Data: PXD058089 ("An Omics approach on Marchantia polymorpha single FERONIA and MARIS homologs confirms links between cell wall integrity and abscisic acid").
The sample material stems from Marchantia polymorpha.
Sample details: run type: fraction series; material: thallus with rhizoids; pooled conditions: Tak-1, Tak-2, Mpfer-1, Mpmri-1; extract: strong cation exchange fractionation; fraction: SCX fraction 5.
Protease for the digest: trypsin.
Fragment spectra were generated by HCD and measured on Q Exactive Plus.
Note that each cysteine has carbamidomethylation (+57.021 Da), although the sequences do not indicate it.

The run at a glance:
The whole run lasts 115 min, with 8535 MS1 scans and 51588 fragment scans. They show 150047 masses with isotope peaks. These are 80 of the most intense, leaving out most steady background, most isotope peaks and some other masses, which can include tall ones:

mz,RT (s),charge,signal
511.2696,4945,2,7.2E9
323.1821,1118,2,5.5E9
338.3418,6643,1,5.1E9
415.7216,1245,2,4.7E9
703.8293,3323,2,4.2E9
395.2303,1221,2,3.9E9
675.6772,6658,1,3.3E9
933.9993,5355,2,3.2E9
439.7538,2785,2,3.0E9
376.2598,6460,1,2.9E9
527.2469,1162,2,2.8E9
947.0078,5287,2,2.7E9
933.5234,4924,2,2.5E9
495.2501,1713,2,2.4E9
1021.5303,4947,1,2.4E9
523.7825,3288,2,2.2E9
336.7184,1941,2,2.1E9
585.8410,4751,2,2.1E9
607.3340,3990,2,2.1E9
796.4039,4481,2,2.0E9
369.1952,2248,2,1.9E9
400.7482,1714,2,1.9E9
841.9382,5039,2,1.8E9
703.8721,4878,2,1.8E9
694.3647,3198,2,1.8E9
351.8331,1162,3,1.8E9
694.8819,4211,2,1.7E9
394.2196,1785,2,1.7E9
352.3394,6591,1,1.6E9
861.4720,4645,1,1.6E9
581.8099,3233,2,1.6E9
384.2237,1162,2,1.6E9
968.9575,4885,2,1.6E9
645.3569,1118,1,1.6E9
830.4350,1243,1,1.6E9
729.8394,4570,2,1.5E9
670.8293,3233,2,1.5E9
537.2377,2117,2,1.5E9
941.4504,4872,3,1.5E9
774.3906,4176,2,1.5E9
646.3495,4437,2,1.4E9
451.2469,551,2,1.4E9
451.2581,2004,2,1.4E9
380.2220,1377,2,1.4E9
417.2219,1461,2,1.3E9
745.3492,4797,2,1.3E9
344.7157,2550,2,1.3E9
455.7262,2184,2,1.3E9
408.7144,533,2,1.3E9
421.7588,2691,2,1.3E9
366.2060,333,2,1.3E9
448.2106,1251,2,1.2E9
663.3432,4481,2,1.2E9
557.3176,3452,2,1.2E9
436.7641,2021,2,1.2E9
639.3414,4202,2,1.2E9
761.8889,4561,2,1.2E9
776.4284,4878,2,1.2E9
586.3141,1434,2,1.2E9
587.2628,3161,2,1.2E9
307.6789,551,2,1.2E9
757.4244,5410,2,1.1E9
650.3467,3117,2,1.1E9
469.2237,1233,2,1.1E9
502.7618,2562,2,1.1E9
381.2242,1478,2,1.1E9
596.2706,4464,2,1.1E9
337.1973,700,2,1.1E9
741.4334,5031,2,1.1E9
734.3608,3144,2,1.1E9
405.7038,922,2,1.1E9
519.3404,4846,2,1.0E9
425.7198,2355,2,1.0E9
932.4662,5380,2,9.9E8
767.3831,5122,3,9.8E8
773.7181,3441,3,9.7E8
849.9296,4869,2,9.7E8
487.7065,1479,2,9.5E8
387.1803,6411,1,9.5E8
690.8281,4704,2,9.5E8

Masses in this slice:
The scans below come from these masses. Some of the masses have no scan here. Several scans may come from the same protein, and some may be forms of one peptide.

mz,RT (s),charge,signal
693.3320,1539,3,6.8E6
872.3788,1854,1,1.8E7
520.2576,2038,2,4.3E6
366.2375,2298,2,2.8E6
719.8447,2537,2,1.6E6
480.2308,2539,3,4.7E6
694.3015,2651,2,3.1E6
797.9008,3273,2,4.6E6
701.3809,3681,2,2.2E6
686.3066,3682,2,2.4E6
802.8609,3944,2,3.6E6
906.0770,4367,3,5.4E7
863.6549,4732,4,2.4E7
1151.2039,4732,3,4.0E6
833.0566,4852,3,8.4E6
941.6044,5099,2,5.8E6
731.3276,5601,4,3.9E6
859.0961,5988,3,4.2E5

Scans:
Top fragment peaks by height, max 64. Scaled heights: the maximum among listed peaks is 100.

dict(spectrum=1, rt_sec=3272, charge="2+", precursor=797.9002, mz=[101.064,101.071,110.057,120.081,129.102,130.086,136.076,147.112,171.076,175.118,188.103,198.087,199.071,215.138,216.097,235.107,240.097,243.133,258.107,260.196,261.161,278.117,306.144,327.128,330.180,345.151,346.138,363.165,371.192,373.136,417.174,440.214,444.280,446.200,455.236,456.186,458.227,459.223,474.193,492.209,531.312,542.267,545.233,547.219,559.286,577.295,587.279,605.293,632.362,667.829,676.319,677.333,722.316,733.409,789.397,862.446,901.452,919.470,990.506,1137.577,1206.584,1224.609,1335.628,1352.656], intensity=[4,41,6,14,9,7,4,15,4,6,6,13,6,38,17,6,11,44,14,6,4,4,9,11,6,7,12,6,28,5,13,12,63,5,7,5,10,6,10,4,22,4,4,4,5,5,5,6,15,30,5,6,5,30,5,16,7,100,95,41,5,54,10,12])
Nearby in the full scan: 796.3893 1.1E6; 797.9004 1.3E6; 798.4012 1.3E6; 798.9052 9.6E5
Best match: LEQSFAGETTSPSIK
Estimated confidence: 0.99
Next best: none
Source protein: Uncharacterized protein (Mp_1g18660, A0AAF6ARM6)
Peak assignments:
- immonium Q, 101.071
- immonium F, 120.081
- y1-H2O, 129.102
- y1-NH3, 130.086
- y1, 147.112
- QS-CO internal, 188.103
- QS-H2O internal, 198.087
- a2, 215.138
- QS internal, 216.097
- SF internal, 235.107
- EQ-H2O internal, 240.097
- b2, 243.133
- EQ internal, 258.107
- y2, 260.196
- SFA internal, 306.144
- QSF internal, 363.165
- b3, 371.192
- b4-H2O, 440.214
- y4, 444.280
- b4, 458.227
- EQSF internal, 492.209
- y5, 531.312
- a5, 577.295
- b5-H2O, 587.279
- b5, 605.293
- y6, 632.362
- y13-H2O^2, 667.829
- y7, 733.409
- y8, 862.446
- y9-H2O, 901.452
- y9, 919.470
- y10, 990.506
- y11, 1137.577
- y12, 1224.609
- y13, 1352.656

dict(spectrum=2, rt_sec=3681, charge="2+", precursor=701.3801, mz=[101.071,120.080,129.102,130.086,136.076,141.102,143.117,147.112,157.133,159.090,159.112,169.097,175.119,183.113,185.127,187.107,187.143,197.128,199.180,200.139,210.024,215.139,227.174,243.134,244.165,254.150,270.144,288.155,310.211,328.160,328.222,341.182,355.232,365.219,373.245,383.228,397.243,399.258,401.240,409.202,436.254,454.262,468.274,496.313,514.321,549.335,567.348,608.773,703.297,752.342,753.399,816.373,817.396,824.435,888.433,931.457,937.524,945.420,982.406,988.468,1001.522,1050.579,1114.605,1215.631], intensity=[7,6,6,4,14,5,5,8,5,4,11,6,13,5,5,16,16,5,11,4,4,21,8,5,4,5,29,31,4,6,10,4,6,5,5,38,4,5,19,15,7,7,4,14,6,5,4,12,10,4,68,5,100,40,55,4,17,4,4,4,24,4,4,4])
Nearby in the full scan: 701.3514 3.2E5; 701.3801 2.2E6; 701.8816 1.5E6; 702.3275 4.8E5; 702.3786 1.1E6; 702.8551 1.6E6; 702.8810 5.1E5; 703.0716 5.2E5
Best match: SVTLLAPANNVM(+15.99)R
Estimated confidence: 0.99
Next best: none
Source protein: Transcription elongation factor SPT5 (Mp_5g05230, A0AAF6BF56)
Peak assignments:
- LA-CO internal, 157.133
- a2, 159.112
- b2-H2O, 169.097
- y1, 175.119
- LA internal, 185.127
- b2, 187.107
- TL-CO internal, 187.143
- TL-H2O internal, 197.128
- LL-CO internal, 199.180
- TL internal, 215.139
- LL internal, 227.174
- b3-H2O, 270.144
- b3, 288.155
- TLL-H2O internal, 310.211
- NNV internal, 328.160
- TLL internal, 328.222
- a4, 373.245
- b4-H2O, 383.228
- TLLA internal, 399.258
- b4, 401.240
- y7^2, 409.202
- b5-H2O, 496.313
- b5, 514.321
- b6-H2O, 567.348
- y7-CH4SO, 753.399
- y7, 817.396
- y8-CH4SO, 824.435
- y8, 888.433
- y9-CH4SO, 937.524
- y9, 1001.522
- y10, 1114.605

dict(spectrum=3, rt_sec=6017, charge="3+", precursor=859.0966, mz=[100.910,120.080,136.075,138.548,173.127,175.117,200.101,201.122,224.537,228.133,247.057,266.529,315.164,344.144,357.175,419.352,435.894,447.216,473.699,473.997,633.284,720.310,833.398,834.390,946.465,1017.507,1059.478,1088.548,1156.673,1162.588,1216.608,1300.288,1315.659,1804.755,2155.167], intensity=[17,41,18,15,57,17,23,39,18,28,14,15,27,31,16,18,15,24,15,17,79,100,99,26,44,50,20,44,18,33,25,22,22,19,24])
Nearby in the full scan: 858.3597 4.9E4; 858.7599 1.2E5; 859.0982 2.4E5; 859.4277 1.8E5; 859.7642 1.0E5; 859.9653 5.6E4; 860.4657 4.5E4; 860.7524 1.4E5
Best match: unidentified

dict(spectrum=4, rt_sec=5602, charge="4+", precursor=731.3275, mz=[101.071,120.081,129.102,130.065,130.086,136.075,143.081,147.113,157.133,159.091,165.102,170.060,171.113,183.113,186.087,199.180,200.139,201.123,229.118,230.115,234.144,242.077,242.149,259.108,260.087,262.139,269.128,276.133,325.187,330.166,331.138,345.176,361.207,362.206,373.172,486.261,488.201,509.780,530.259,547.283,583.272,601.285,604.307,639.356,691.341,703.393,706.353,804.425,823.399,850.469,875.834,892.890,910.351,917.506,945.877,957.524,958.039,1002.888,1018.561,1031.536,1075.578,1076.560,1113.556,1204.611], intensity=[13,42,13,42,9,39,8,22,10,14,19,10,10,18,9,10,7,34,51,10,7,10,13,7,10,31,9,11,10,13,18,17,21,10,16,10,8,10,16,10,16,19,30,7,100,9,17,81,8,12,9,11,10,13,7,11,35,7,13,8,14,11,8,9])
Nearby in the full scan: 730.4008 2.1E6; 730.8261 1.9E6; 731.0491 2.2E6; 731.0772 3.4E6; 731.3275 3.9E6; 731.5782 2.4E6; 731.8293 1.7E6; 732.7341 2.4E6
Best match: not identified
Some peaks fit a peptide that may have been co-isolated: GSDLLGLTTQEGPAFDLLQSK [z=3] - y1 147.113, y2 234.144, b3 260.087, y3 362.206, b4 373.172, y6 703.393, y7 850.469, y9 1018.561, y10 1075.578

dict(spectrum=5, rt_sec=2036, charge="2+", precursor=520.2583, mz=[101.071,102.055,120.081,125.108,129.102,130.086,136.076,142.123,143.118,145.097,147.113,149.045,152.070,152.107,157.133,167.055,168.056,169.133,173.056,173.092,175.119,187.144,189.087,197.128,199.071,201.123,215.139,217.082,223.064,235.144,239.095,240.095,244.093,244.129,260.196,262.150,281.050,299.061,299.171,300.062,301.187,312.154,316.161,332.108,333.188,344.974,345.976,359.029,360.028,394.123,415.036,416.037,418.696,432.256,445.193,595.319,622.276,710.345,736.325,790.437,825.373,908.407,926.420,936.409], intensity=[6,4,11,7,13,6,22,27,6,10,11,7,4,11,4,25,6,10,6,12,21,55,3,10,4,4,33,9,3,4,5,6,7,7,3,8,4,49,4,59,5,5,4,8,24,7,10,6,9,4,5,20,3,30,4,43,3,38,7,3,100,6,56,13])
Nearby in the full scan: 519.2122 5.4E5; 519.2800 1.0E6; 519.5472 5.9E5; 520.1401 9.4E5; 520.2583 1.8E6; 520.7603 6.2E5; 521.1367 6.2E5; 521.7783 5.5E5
Best match: LTDDYVASR
Estimated confidence: 0.99
Next best: none
Source protein: SPX domain-containing protein (AXG93_3817s1180, A0A176W241)
Peak assignments:
- immonium Y, 136.076
- y1, 175.119
- a2, 187.144
- TD-CO internal, 189.087
- b2-H2O, 197.128
- TD-H2O internal, 199.071
- b2, 215.139
- TD internal, 217.082
- y2, 262.150
- b3-H2O, 312.154
- y3-NH3, 316.161
- TDD internal, 332.108
- y3, 333.188
- DDY internal, 394.123
- y4, 432.256
- b4, 445.193
- y5, 595.319
- y6, 710.345
- y7, 825.373
- y8-H2O, 908.407
- y8, 926.420

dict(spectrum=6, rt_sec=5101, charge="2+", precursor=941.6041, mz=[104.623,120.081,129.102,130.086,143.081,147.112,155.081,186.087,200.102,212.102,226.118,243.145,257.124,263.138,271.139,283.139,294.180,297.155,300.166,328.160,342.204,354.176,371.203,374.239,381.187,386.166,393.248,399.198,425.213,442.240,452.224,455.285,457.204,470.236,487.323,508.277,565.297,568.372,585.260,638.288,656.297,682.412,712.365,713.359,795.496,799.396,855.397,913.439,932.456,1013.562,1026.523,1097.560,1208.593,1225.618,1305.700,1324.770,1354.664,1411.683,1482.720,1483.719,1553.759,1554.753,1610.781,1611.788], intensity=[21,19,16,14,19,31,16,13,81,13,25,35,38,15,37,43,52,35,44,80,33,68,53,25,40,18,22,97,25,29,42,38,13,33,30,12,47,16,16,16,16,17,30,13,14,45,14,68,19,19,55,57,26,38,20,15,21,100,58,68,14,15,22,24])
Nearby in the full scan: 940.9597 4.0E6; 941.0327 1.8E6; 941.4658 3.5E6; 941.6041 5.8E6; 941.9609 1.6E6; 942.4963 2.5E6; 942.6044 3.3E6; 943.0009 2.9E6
Best match: no confident match
Some peaks fit a peptide that may have been co-isolated: AAGAGAAGEQALNSFGDVFK [z=2] - b2 143.081, y1 147.112, b3 200.102, b4 271.139, y2 294.180, b5 328.160, y3 393.248, b6 399.198, b7 470.236, y4 508.277, y5 565.297, b9 656.297, y6 712.365, y7 799.396, b11 855.397, y8 913.439, y9 1026.523, y10 1097.560, y11 1225.618, y12 1354.664, y13 1411.683, y14 1482.720, y15 1553.759, y16 1610.781

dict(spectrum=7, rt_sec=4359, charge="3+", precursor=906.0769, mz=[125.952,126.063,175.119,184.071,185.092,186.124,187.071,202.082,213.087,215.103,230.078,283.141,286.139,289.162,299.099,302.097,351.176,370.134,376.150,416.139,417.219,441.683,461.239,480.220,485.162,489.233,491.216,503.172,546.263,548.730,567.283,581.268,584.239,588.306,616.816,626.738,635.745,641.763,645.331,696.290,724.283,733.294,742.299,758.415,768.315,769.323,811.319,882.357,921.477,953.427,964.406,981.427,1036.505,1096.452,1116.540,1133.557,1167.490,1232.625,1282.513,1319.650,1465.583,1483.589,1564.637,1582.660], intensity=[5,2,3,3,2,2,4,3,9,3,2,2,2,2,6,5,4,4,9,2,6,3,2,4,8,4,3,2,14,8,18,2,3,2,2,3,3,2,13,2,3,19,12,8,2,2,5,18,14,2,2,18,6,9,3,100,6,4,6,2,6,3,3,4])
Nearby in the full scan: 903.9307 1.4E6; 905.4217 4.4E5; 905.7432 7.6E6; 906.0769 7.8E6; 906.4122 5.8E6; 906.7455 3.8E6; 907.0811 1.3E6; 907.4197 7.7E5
Best match: NVHETDDAVDADNSVPDYLVEQNR as its M+1 isotope
Estimated confidence: 0.99
Next best: none
Source protein: Uncharacterized protein (Mp_1g18660, A0AAF6ARM6)
Peak assignments:
- y1, 175.119
- NS-H2O internal, 184.071
- PD-CO internal, 185.092
- a2, 186.124
- DA internal, 187.071
- NS internal, 202.082
- PD internal, 213.087
- VD internal, 215.103
- DN internal, 230.078
- DAV internal, 286.139
- y2, 289.162
- DDA internal, 302.097
- b3, 351.176
- PDY internal, 376.150
- DADN internal, 416.139
- y3, 417.219
- b8^2, 441.683
- y7^2, 461.239
- b4, 480.220
- PDYL internal, 489.233
- b9^2, 491.216
- y4, 546.263
- b10^2, 548.730
- y9^2, 567.283
- b5, 581.268
- PDYLV internal, 588.306
- y10^2, 616.816
- b12^2, 641.763
- y5, 645.331
- b6, 696.290
- b14-H2O^2, 733.294
- b14^2, 742.299
- y6, 758.415
- b7, 811.319
- b8, 882.357
- y7, 921.477
- a9, 953.427
- b9-NH3, 964.406
- b9, 981.427
- y8, 1036.505
- b10, 1096.452
- y9-NH3, 1116.540
- y9, 1133.557
- b11, 1167.490
- y10, 1232.625
- b12, 1282.513
- y11, 1319.650
- b14-H2O, 1465.583
- b14, 1483.589
- b15-H2O, 1564.637
- b15, 1582.660

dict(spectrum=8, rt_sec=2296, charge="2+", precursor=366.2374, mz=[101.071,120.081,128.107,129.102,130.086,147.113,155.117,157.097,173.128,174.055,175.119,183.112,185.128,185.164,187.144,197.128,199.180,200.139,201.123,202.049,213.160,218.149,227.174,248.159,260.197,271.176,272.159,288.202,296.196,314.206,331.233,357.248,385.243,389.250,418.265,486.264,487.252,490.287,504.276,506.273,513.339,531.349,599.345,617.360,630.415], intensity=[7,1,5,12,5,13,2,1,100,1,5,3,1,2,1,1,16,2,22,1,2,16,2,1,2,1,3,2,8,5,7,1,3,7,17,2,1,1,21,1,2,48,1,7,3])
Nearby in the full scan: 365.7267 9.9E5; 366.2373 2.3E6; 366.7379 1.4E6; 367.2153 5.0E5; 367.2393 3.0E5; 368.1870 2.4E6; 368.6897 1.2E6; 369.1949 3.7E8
Best match: TVISLAK
Estimated confidence: 0.99
Next best: none
Source protein: RING-type domain-containing protein (AXG93_2886s1060, A0A176WPE5)
Peak assignments:
- y1-H2O, 129.102
- y1-NH3, 130.086
- y1, 147.113
- a2, 173.128
- b2-H2O, 183.112
- LA internal, 185.128
- VI-CO internal, 185.164
- y2-H2O, 200.139
- b2, 201.123
- VI internal, 213.160
- y2, 218.149
- SLA internal, 272.159
- b3-H2O, 296.196
- b3, 314.206
- y3, 331.233
- ISLA internal, 385.243
- y4, 418.265
- y5-H2O, 513.339
- y5, 531.349
- y6, 630.415

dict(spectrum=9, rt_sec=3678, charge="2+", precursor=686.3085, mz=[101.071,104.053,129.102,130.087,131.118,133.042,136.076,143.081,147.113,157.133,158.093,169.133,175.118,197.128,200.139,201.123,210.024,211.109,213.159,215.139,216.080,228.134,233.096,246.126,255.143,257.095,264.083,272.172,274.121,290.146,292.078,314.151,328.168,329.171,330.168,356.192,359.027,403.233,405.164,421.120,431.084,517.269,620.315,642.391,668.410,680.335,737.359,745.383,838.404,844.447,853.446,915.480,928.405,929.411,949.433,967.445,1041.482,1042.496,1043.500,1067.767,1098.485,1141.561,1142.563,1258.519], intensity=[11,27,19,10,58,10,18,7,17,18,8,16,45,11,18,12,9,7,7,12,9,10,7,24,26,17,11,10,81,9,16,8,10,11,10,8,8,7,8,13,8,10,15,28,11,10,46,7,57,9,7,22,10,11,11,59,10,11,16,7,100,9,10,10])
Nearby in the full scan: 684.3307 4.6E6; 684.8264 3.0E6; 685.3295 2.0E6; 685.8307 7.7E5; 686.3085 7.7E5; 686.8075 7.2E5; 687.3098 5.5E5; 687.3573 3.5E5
Best match: LCMETGYNLDR
Estimated confidence: 0.99
Next best: none
Source protein: Uncharacterized protein (Mp_1g18660, A0AAF6ARM6)
Peak assignments:
- immonium M, 104.053
- immonium C(cam), 133.042
- immonium Y, 136.076
- y1-NH3, 158.093
- y1, 175.118
- NL-CO internal, 200.139
- NL internal, 228.134
- a2, 246.126
- CM-CO internal, 264.083
- b2, 274.121
- y2, 290.146
- CM internal, 292.078
- y3, 403.233
- b3, 405.164
- CME internal, 421.120
- y4, 517.269
- y5, 680.335
- y6, 737.359
- y7, 838.404
- y8-H2O, 949.433
- y8, 967.445
- y9, 1098.485
- y10, 1258.519

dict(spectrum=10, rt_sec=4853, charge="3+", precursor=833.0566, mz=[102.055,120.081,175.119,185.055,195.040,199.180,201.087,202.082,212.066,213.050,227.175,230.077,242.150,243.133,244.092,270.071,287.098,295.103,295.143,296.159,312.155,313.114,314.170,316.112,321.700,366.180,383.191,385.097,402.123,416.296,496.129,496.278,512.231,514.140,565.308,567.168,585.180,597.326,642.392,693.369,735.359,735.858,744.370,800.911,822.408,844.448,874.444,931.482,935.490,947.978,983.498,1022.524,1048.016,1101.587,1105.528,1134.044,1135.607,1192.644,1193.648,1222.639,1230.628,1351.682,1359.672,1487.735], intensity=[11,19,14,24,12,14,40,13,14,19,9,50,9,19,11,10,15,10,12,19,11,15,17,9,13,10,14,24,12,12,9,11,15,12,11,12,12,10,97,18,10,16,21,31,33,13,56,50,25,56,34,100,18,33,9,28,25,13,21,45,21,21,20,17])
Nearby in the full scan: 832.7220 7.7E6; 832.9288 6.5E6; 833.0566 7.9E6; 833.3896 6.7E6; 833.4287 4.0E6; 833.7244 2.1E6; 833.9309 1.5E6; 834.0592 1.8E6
Best match: DNGDEAFFIQEEGISSDPELRK as its M+1 isotope
Estimated confidence: 0.99
Next best: none
Source protein: Uncharacterized protein (Mp_1g18660, A0AAF6ARM6)
Peak assignments:
- immonium E, 102.055
- immonium F, 120.081
- EA internal, 201.087
- a2, 202.082
- b2-H2O, 212.066
- b2-NH3, 213.050
- b2, 230.077
- IQ internal, 242.150
- EL internal, 243.133
- b3-NH3, 270.071
- b3, 287.098
- FF internal, 295.143
- DEA internal, 316.112
- y5^2, 321.700
- AFF internal, 366.180
- b4-NH3, 385.097
- b4, 402.123
- y3, 416.296
- b5-NH3, 514.140
- b6-NH3, 585.180
- y5, 642.392
- y13-H2O^2, 735.359
- y13-NH3^2, 735.858
- y13^2, 744.370
- y14^2, 800.911
- y7, 844.448
- y15^2, 874.444
- y8, 931.482
- y16^2, 947.978
- y17^2, 983.498
- y18^2, 1048.016
- y10, 1101.587
- y19^2, 1105.528
- y20^2, 1134.044
- y11, 1230.628
- y12, 1359.672
- y13, 1487.735

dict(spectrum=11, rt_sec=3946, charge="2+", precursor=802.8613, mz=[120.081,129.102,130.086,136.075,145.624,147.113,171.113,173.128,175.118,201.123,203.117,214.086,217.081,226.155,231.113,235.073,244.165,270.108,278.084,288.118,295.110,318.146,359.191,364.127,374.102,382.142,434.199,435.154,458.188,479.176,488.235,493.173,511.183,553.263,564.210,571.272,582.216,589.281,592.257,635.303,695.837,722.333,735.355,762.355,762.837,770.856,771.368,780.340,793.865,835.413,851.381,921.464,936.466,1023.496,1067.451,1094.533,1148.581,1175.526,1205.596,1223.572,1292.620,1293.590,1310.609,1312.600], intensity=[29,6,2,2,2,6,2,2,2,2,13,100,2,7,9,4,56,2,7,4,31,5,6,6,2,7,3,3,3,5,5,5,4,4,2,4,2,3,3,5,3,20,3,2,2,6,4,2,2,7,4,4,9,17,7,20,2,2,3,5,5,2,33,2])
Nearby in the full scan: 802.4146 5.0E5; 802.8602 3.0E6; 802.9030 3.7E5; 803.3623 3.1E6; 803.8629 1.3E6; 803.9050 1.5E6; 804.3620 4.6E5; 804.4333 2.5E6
Best match: FM(+15.99)SEASTISFEDPK
Estimated confidence: 0.99
Next best: none
Source protein: ethanolamine kinase (AXG93_4368s2090, A0A176VY64)
Peak assignments:
- immonium F, 120.081
- y1-H2O, 129.102
- y1-NH3, 130.086
- y1, 147.113
- IS-CO internal, 173.128
- IS internal, 201.123
- SE internal, 217.081
- y2-H2O, 226.155
- b2-CH4SO, 231.113
- M(+15.99)S internal, 235.073
- y2, 244.165
- SEA-H2O internal, 270.108
- SEA internal, 288.118
- b2, 295.110
- b3-CH4SO, 318.146
- y3, 359.191
- b3, 382.142
- M(+15.99)SEA internal, 435.154
- SFED internal, 479.176
- y4, 488.235
- b4-H2O, 493.173
- b4, 511.183
- b5-H2O, 564.210
- b5, 582.216
- y5, 635.303
- y6, 722.333
- precursor-CH4SO^2, 770.856
- y7, 835.413
- y8, 936.466
- y9, 1023.496
- y10, 1094.533
- y11, 1223.572
- y12-NH3, 1293.590
- y12, 1310.609

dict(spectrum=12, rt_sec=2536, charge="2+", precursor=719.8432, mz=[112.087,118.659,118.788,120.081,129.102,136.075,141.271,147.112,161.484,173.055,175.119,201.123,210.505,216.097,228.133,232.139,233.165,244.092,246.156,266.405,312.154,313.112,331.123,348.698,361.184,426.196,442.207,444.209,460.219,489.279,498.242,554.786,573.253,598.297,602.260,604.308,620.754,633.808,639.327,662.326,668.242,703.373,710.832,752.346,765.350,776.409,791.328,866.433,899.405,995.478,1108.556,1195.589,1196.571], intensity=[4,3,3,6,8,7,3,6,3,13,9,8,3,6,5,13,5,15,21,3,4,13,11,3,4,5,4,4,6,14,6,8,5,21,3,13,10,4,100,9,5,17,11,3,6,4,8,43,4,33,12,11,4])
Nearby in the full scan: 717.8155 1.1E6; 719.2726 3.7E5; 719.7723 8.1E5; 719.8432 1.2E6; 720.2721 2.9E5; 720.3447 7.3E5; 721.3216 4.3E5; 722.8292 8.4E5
Best match: DGASLEYVDKEGR
Estimated confidence: 0.99
Next best: none
Source protein: RING-type domain-containing protein (AXG93_2886s1060, A0A176WPE5)
Peak assignments:
- immonium R-NH3, 112.087
- immonium Y, 136.075
- b2, 173.055
- y1, 175.119
- SL internal, 201.123
- a3, 216.097
- y2, 232.139
- b3, 244.092
- b4-H2O, 313.112
- b4, 331.123
- y3, 361.184
- b5-H2O, 426.196
- b5, 444.209
- y4, 489.279
- y8^2, 498.242
- y9^2, 554.786
- b6, 573.253
- y10^2, 598.297
- y5, 604.308
- y11^2, 633.808
- y12^2, 662.326
- y6, 703.373
- precursor-H2O^2, 710.832
- y7, 866.433
- y8, 995.478
- y9, 1108.556
- y10, 1195.589

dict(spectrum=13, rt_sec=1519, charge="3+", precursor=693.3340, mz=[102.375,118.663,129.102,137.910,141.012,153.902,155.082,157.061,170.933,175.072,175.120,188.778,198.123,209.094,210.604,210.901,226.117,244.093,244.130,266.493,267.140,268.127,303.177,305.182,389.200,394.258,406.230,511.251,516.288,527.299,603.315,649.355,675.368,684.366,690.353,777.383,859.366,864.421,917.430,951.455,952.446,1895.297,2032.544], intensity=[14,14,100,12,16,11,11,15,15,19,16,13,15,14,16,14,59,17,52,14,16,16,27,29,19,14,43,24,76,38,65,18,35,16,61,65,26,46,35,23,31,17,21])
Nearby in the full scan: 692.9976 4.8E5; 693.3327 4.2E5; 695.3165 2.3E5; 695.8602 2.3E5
Best match: DKPPQTPSTSSSSSSSGGVGAR as its M+1 isotope
Estimated confidence: 0.90
Next best: none
Source protein: Uncharacterized protein (AXG93_4368s2230, A0A176VZE9)
Peak assignments:
- SS-H2O internal, 157.061
- SS internal, 175.072
- y1, 175.120
- b2-H2O, 226.117
- b2, 244.130
- y3, 303.177
- y9^2, 389.200
- b10-H2O^2, 511.251
- y6, 516.288
- y7, 603.315
- y8, 690.353
- y9, 777.383
- y10, 864.421
- y20^2, 917.430
- y11, 951.455

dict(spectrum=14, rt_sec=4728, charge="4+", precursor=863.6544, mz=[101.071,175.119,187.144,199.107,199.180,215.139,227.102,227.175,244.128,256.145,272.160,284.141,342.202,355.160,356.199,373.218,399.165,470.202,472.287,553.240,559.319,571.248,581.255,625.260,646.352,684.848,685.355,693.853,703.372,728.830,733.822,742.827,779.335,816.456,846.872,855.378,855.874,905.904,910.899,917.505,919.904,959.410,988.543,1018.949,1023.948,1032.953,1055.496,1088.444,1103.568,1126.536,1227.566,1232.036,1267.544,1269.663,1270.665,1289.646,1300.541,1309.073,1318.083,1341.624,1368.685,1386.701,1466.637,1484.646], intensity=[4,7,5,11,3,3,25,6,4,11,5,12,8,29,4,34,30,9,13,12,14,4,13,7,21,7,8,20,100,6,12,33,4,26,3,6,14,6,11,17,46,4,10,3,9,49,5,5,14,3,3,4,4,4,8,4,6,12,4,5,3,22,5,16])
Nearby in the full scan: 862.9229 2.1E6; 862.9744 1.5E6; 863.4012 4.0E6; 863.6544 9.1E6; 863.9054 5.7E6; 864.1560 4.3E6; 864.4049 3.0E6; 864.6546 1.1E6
Best match: EADEDRKDEPDALPEQPEPWDATLGSSVPTR as its M+1 isotope
Estimated confidence: 0.99
Next best: none
Source protein: Uncharacterized protein (Mp_1g18660, A0AAF6ARM6)
Peak assignments:
- immonium Q, 101.071
- y1, 175.119
- TL-CO internal, 187.144
- PT internal, 199.107
- TL internal, 215.139
- EP internal, 227.102
- KD internal, 244.128
- PW-CO internal, 256.145
- TLG internal, 272.160
- PW internal, 284.141
- PEQ internal, 355.160
- y3, 373.218
- PWD internal, 399.165
- PWDA internal, 470.202
- y4, 472.287
- y5, 559.319
- PWDAT internal, 571.248
- PEQPE internal, 581.255
- PEPWD internal, 625.260
- y6, 646.352
- y13-H2O^2, 684.848
- y7-H2O, 685.355
- y13^2, 693.853
- y7, 703.372
- b13-H2O^2, 733.822
- b13^2, 742.827
- y8, 816.456
- b15-H2O^2, 846.872
- b15^2, 855.874
- b16-H2O^2, 910.899
- y9, 917.505
- b16^2, 919.904
- b8, 959.410
- y10, 988.543
- b18-H2O^2, 1023.948
- b18^2, 1032.953
- b9, 1088.444
- y11, 1103.568
- b21^2, 1232.036
- b22^2, 1267.544
- y12, 1289.646
- b23-H2O^2, 1309.073
- b23^2, 1318.083
- y13-H2O, 1368.685
- y13, 1386.701
- b13-H2O, 1466.637
- b13, 1484.646

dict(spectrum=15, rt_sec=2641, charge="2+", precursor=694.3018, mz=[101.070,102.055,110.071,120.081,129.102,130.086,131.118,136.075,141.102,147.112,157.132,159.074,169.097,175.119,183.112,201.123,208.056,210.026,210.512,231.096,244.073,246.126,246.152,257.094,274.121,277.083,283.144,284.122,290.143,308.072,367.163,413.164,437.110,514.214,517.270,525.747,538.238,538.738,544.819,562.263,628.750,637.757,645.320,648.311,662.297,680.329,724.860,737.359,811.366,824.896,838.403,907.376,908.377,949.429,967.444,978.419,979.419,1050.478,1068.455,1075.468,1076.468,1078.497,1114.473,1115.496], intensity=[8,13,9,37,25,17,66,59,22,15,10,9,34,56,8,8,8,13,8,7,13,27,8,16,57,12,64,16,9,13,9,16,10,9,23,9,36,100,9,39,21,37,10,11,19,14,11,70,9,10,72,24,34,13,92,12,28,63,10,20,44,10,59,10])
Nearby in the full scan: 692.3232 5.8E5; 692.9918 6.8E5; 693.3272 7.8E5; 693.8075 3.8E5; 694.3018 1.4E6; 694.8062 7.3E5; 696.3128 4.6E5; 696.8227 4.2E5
Relative to scan 9, the neutral mass is about 15.99 Da heavier. Recurring here: that scan's b2, y1, y2, y4, y5, y6, y7 and y8. Shifted by that mass: that scan's y9 to 1114.473.
Best match: LCM(+15.99)ETGYNLDR
Estimated confidence: 0.99
Next best: none
Source protein: Uncharacterized protein (Mp_1g18660, A0AAF6ARM6)
Peak assignments:
- immonium E, 102.055
- immonium Y, 136.075
- y1, 175.119
- a2, 246.126
- b2, 274.121
- y2, 290.143
- y4, 517.270
- y10-H2O^2, 628.750
- y10^2, 637.757
- precursor-CH4SO^2, 662.297
- y5, 680.329
- y6, 737.359
- y7, 838.403
- y8-H2O, 949.429
- y8, 967.444
- y9-CH4SO, 1050.478
- y9, 1114.473

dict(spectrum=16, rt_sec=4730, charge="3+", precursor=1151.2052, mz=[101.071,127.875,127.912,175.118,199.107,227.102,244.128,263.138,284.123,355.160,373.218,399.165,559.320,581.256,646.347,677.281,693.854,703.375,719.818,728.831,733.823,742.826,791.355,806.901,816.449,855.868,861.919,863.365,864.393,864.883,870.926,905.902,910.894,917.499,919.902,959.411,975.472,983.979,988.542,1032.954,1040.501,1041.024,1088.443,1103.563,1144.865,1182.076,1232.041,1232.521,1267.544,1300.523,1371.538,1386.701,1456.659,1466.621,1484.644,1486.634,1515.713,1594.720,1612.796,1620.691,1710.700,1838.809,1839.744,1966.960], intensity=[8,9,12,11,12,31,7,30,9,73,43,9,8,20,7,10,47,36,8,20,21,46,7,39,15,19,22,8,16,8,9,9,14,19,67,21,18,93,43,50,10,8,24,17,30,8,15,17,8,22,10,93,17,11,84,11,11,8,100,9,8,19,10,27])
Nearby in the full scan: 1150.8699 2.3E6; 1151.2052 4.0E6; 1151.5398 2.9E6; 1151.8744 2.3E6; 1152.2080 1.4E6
Best match: EADEDRKDEPDALPEQPEPWDATLGSSVPTR as its M+1 isotope
Estimated confidence: 0.99
Next best: none
Source protein: Uncharacterized protein (Mp_1g18660, A0AAF6ARM6)
Peak assignments:
- immonium Q, 101.071
- y1, 175.118
- PT internal, 199.107
- EP internal, 227.102
- KD internal, 244.128
- PDA internal, 284.123
- PEQ internal, 355.160
- y3, 373.218
- PWD internal, 399.165
- y5, 559.320
- PEQPE internal, 581.256
- y6, 646.347
- b12-H2O^2, 677.281
- y13^2, 693.854
- y7, 703.375
- b13-H2O^2, 733.823
- b13^2, 742.826
- b14^2, 791.355
- y15^2, 806.901
- y8, 816.449
- b15^2, 855.868
- y16-H2O^2, 861.919
- y16^2, 870.926
- b16-H2O^2, 910.894
- y9, 917.499
- b16^2, 919.902
- b8, 959.411
- y18-NH3^2, 975.472
- y18^2, 983.979
- y10, 988.542
- b18^2, 1032.954
- y19^2, 1040.501
- b9, 1088.443
- y11, 1103.563
- precursor-H2O^3, 1144.865
- y22^2, 1182.076
- b21^2, 1232.041
- b22^2, 1267.544
- b11, 1300.523
- y13, 1386.701
- a13, 1456.659
- b13-H2O, 1466.621
- b13, 1484.644
- y15, 1612.796
- b16, 1838.809
- y18, 1966.960

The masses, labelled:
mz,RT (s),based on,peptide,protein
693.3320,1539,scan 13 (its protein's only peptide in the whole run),DKPPQTPSTSSSSSSSGGVGAR as its M+1 isotope,Uncharacterized protein (A0A176VZE9) (rests on one peptide)
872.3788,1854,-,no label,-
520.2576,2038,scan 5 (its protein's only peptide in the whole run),LTDDYVASR,SPX domain-containing protein (A0A176W241) (rests on one peptide)
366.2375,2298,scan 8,TVISLAK,RING-type domain-containing protein (A0A176WPE5)
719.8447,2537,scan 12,DGASLEYVDKEGR,RING-type domain-containing protein (A0A176WPE5)
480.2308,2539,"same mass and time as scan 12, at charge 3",DGASLEYVDKEGR,RING-type domain-containing protein (A0A176WPE5)
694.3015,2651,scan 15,LCM(+15.99)ETGYNLDR,Uncharacterized protein (A0AAF6ARM6)
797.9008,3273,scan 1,LEQSFAGETTSPSIK,Uncharacterized protein (A0AAF6ARM6)
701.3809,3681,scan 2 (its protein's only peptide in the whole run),SVTLLAPANNVM(+15.99)R,Transcription elongation factor SPT5 (A0AAF6BF56) (rests on one peptide)
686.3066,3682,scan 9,LCMETGYNLDR,Uncharacterized protein (A0AAF6ARM6)
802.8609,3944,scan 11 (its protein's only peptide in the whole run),FM(+15.99)SEASTISFEDPK,ethanolamine kinase (A0A176VY64) (rests on one peptide)
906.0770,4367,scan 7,NVHETDDAVDADNSVPDYLVEQNR as its M+1 isotope,Uncharacterized protein (A0AAF6ARM6)
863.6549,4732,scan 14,EADEDRKDEPDALPEQPEPWDATLGSSVPTR as its M+1 isotope,Uncharacterized protein (A0AAF6ARM6)
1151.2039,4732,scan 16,EADEDRKDEPDALPEQPEPWDATLGSSVPTR as its M+1 isotope,Uncharacterized protein (A0AAF6ARM6)
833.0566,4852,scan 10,DNGDEAFFIQEEGISSDPELRK as its M+1 isotope,Uncharacterized protein (A0AAF6ARM6)
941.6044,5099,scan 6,no label,-
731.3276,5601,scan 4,no label,-
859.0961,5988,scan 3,no label,-

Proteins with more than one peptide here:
- Scans 1, 7, 9, 10, 14, 15 and 16: 5 peptides of Uncharacterized protein (Mp_1g18660, A0AAF6ARM6). These scans cover residues 84-105, 186-240, 371-381 and 384-398 of its 420 residues.
- Scans 8 and 12: 2 peptides of RING-type domain-containing protein (AXG93_2886s1060, A0A176WPE5). These scans cover residues 43-55 and 224-230 of its 623 residues.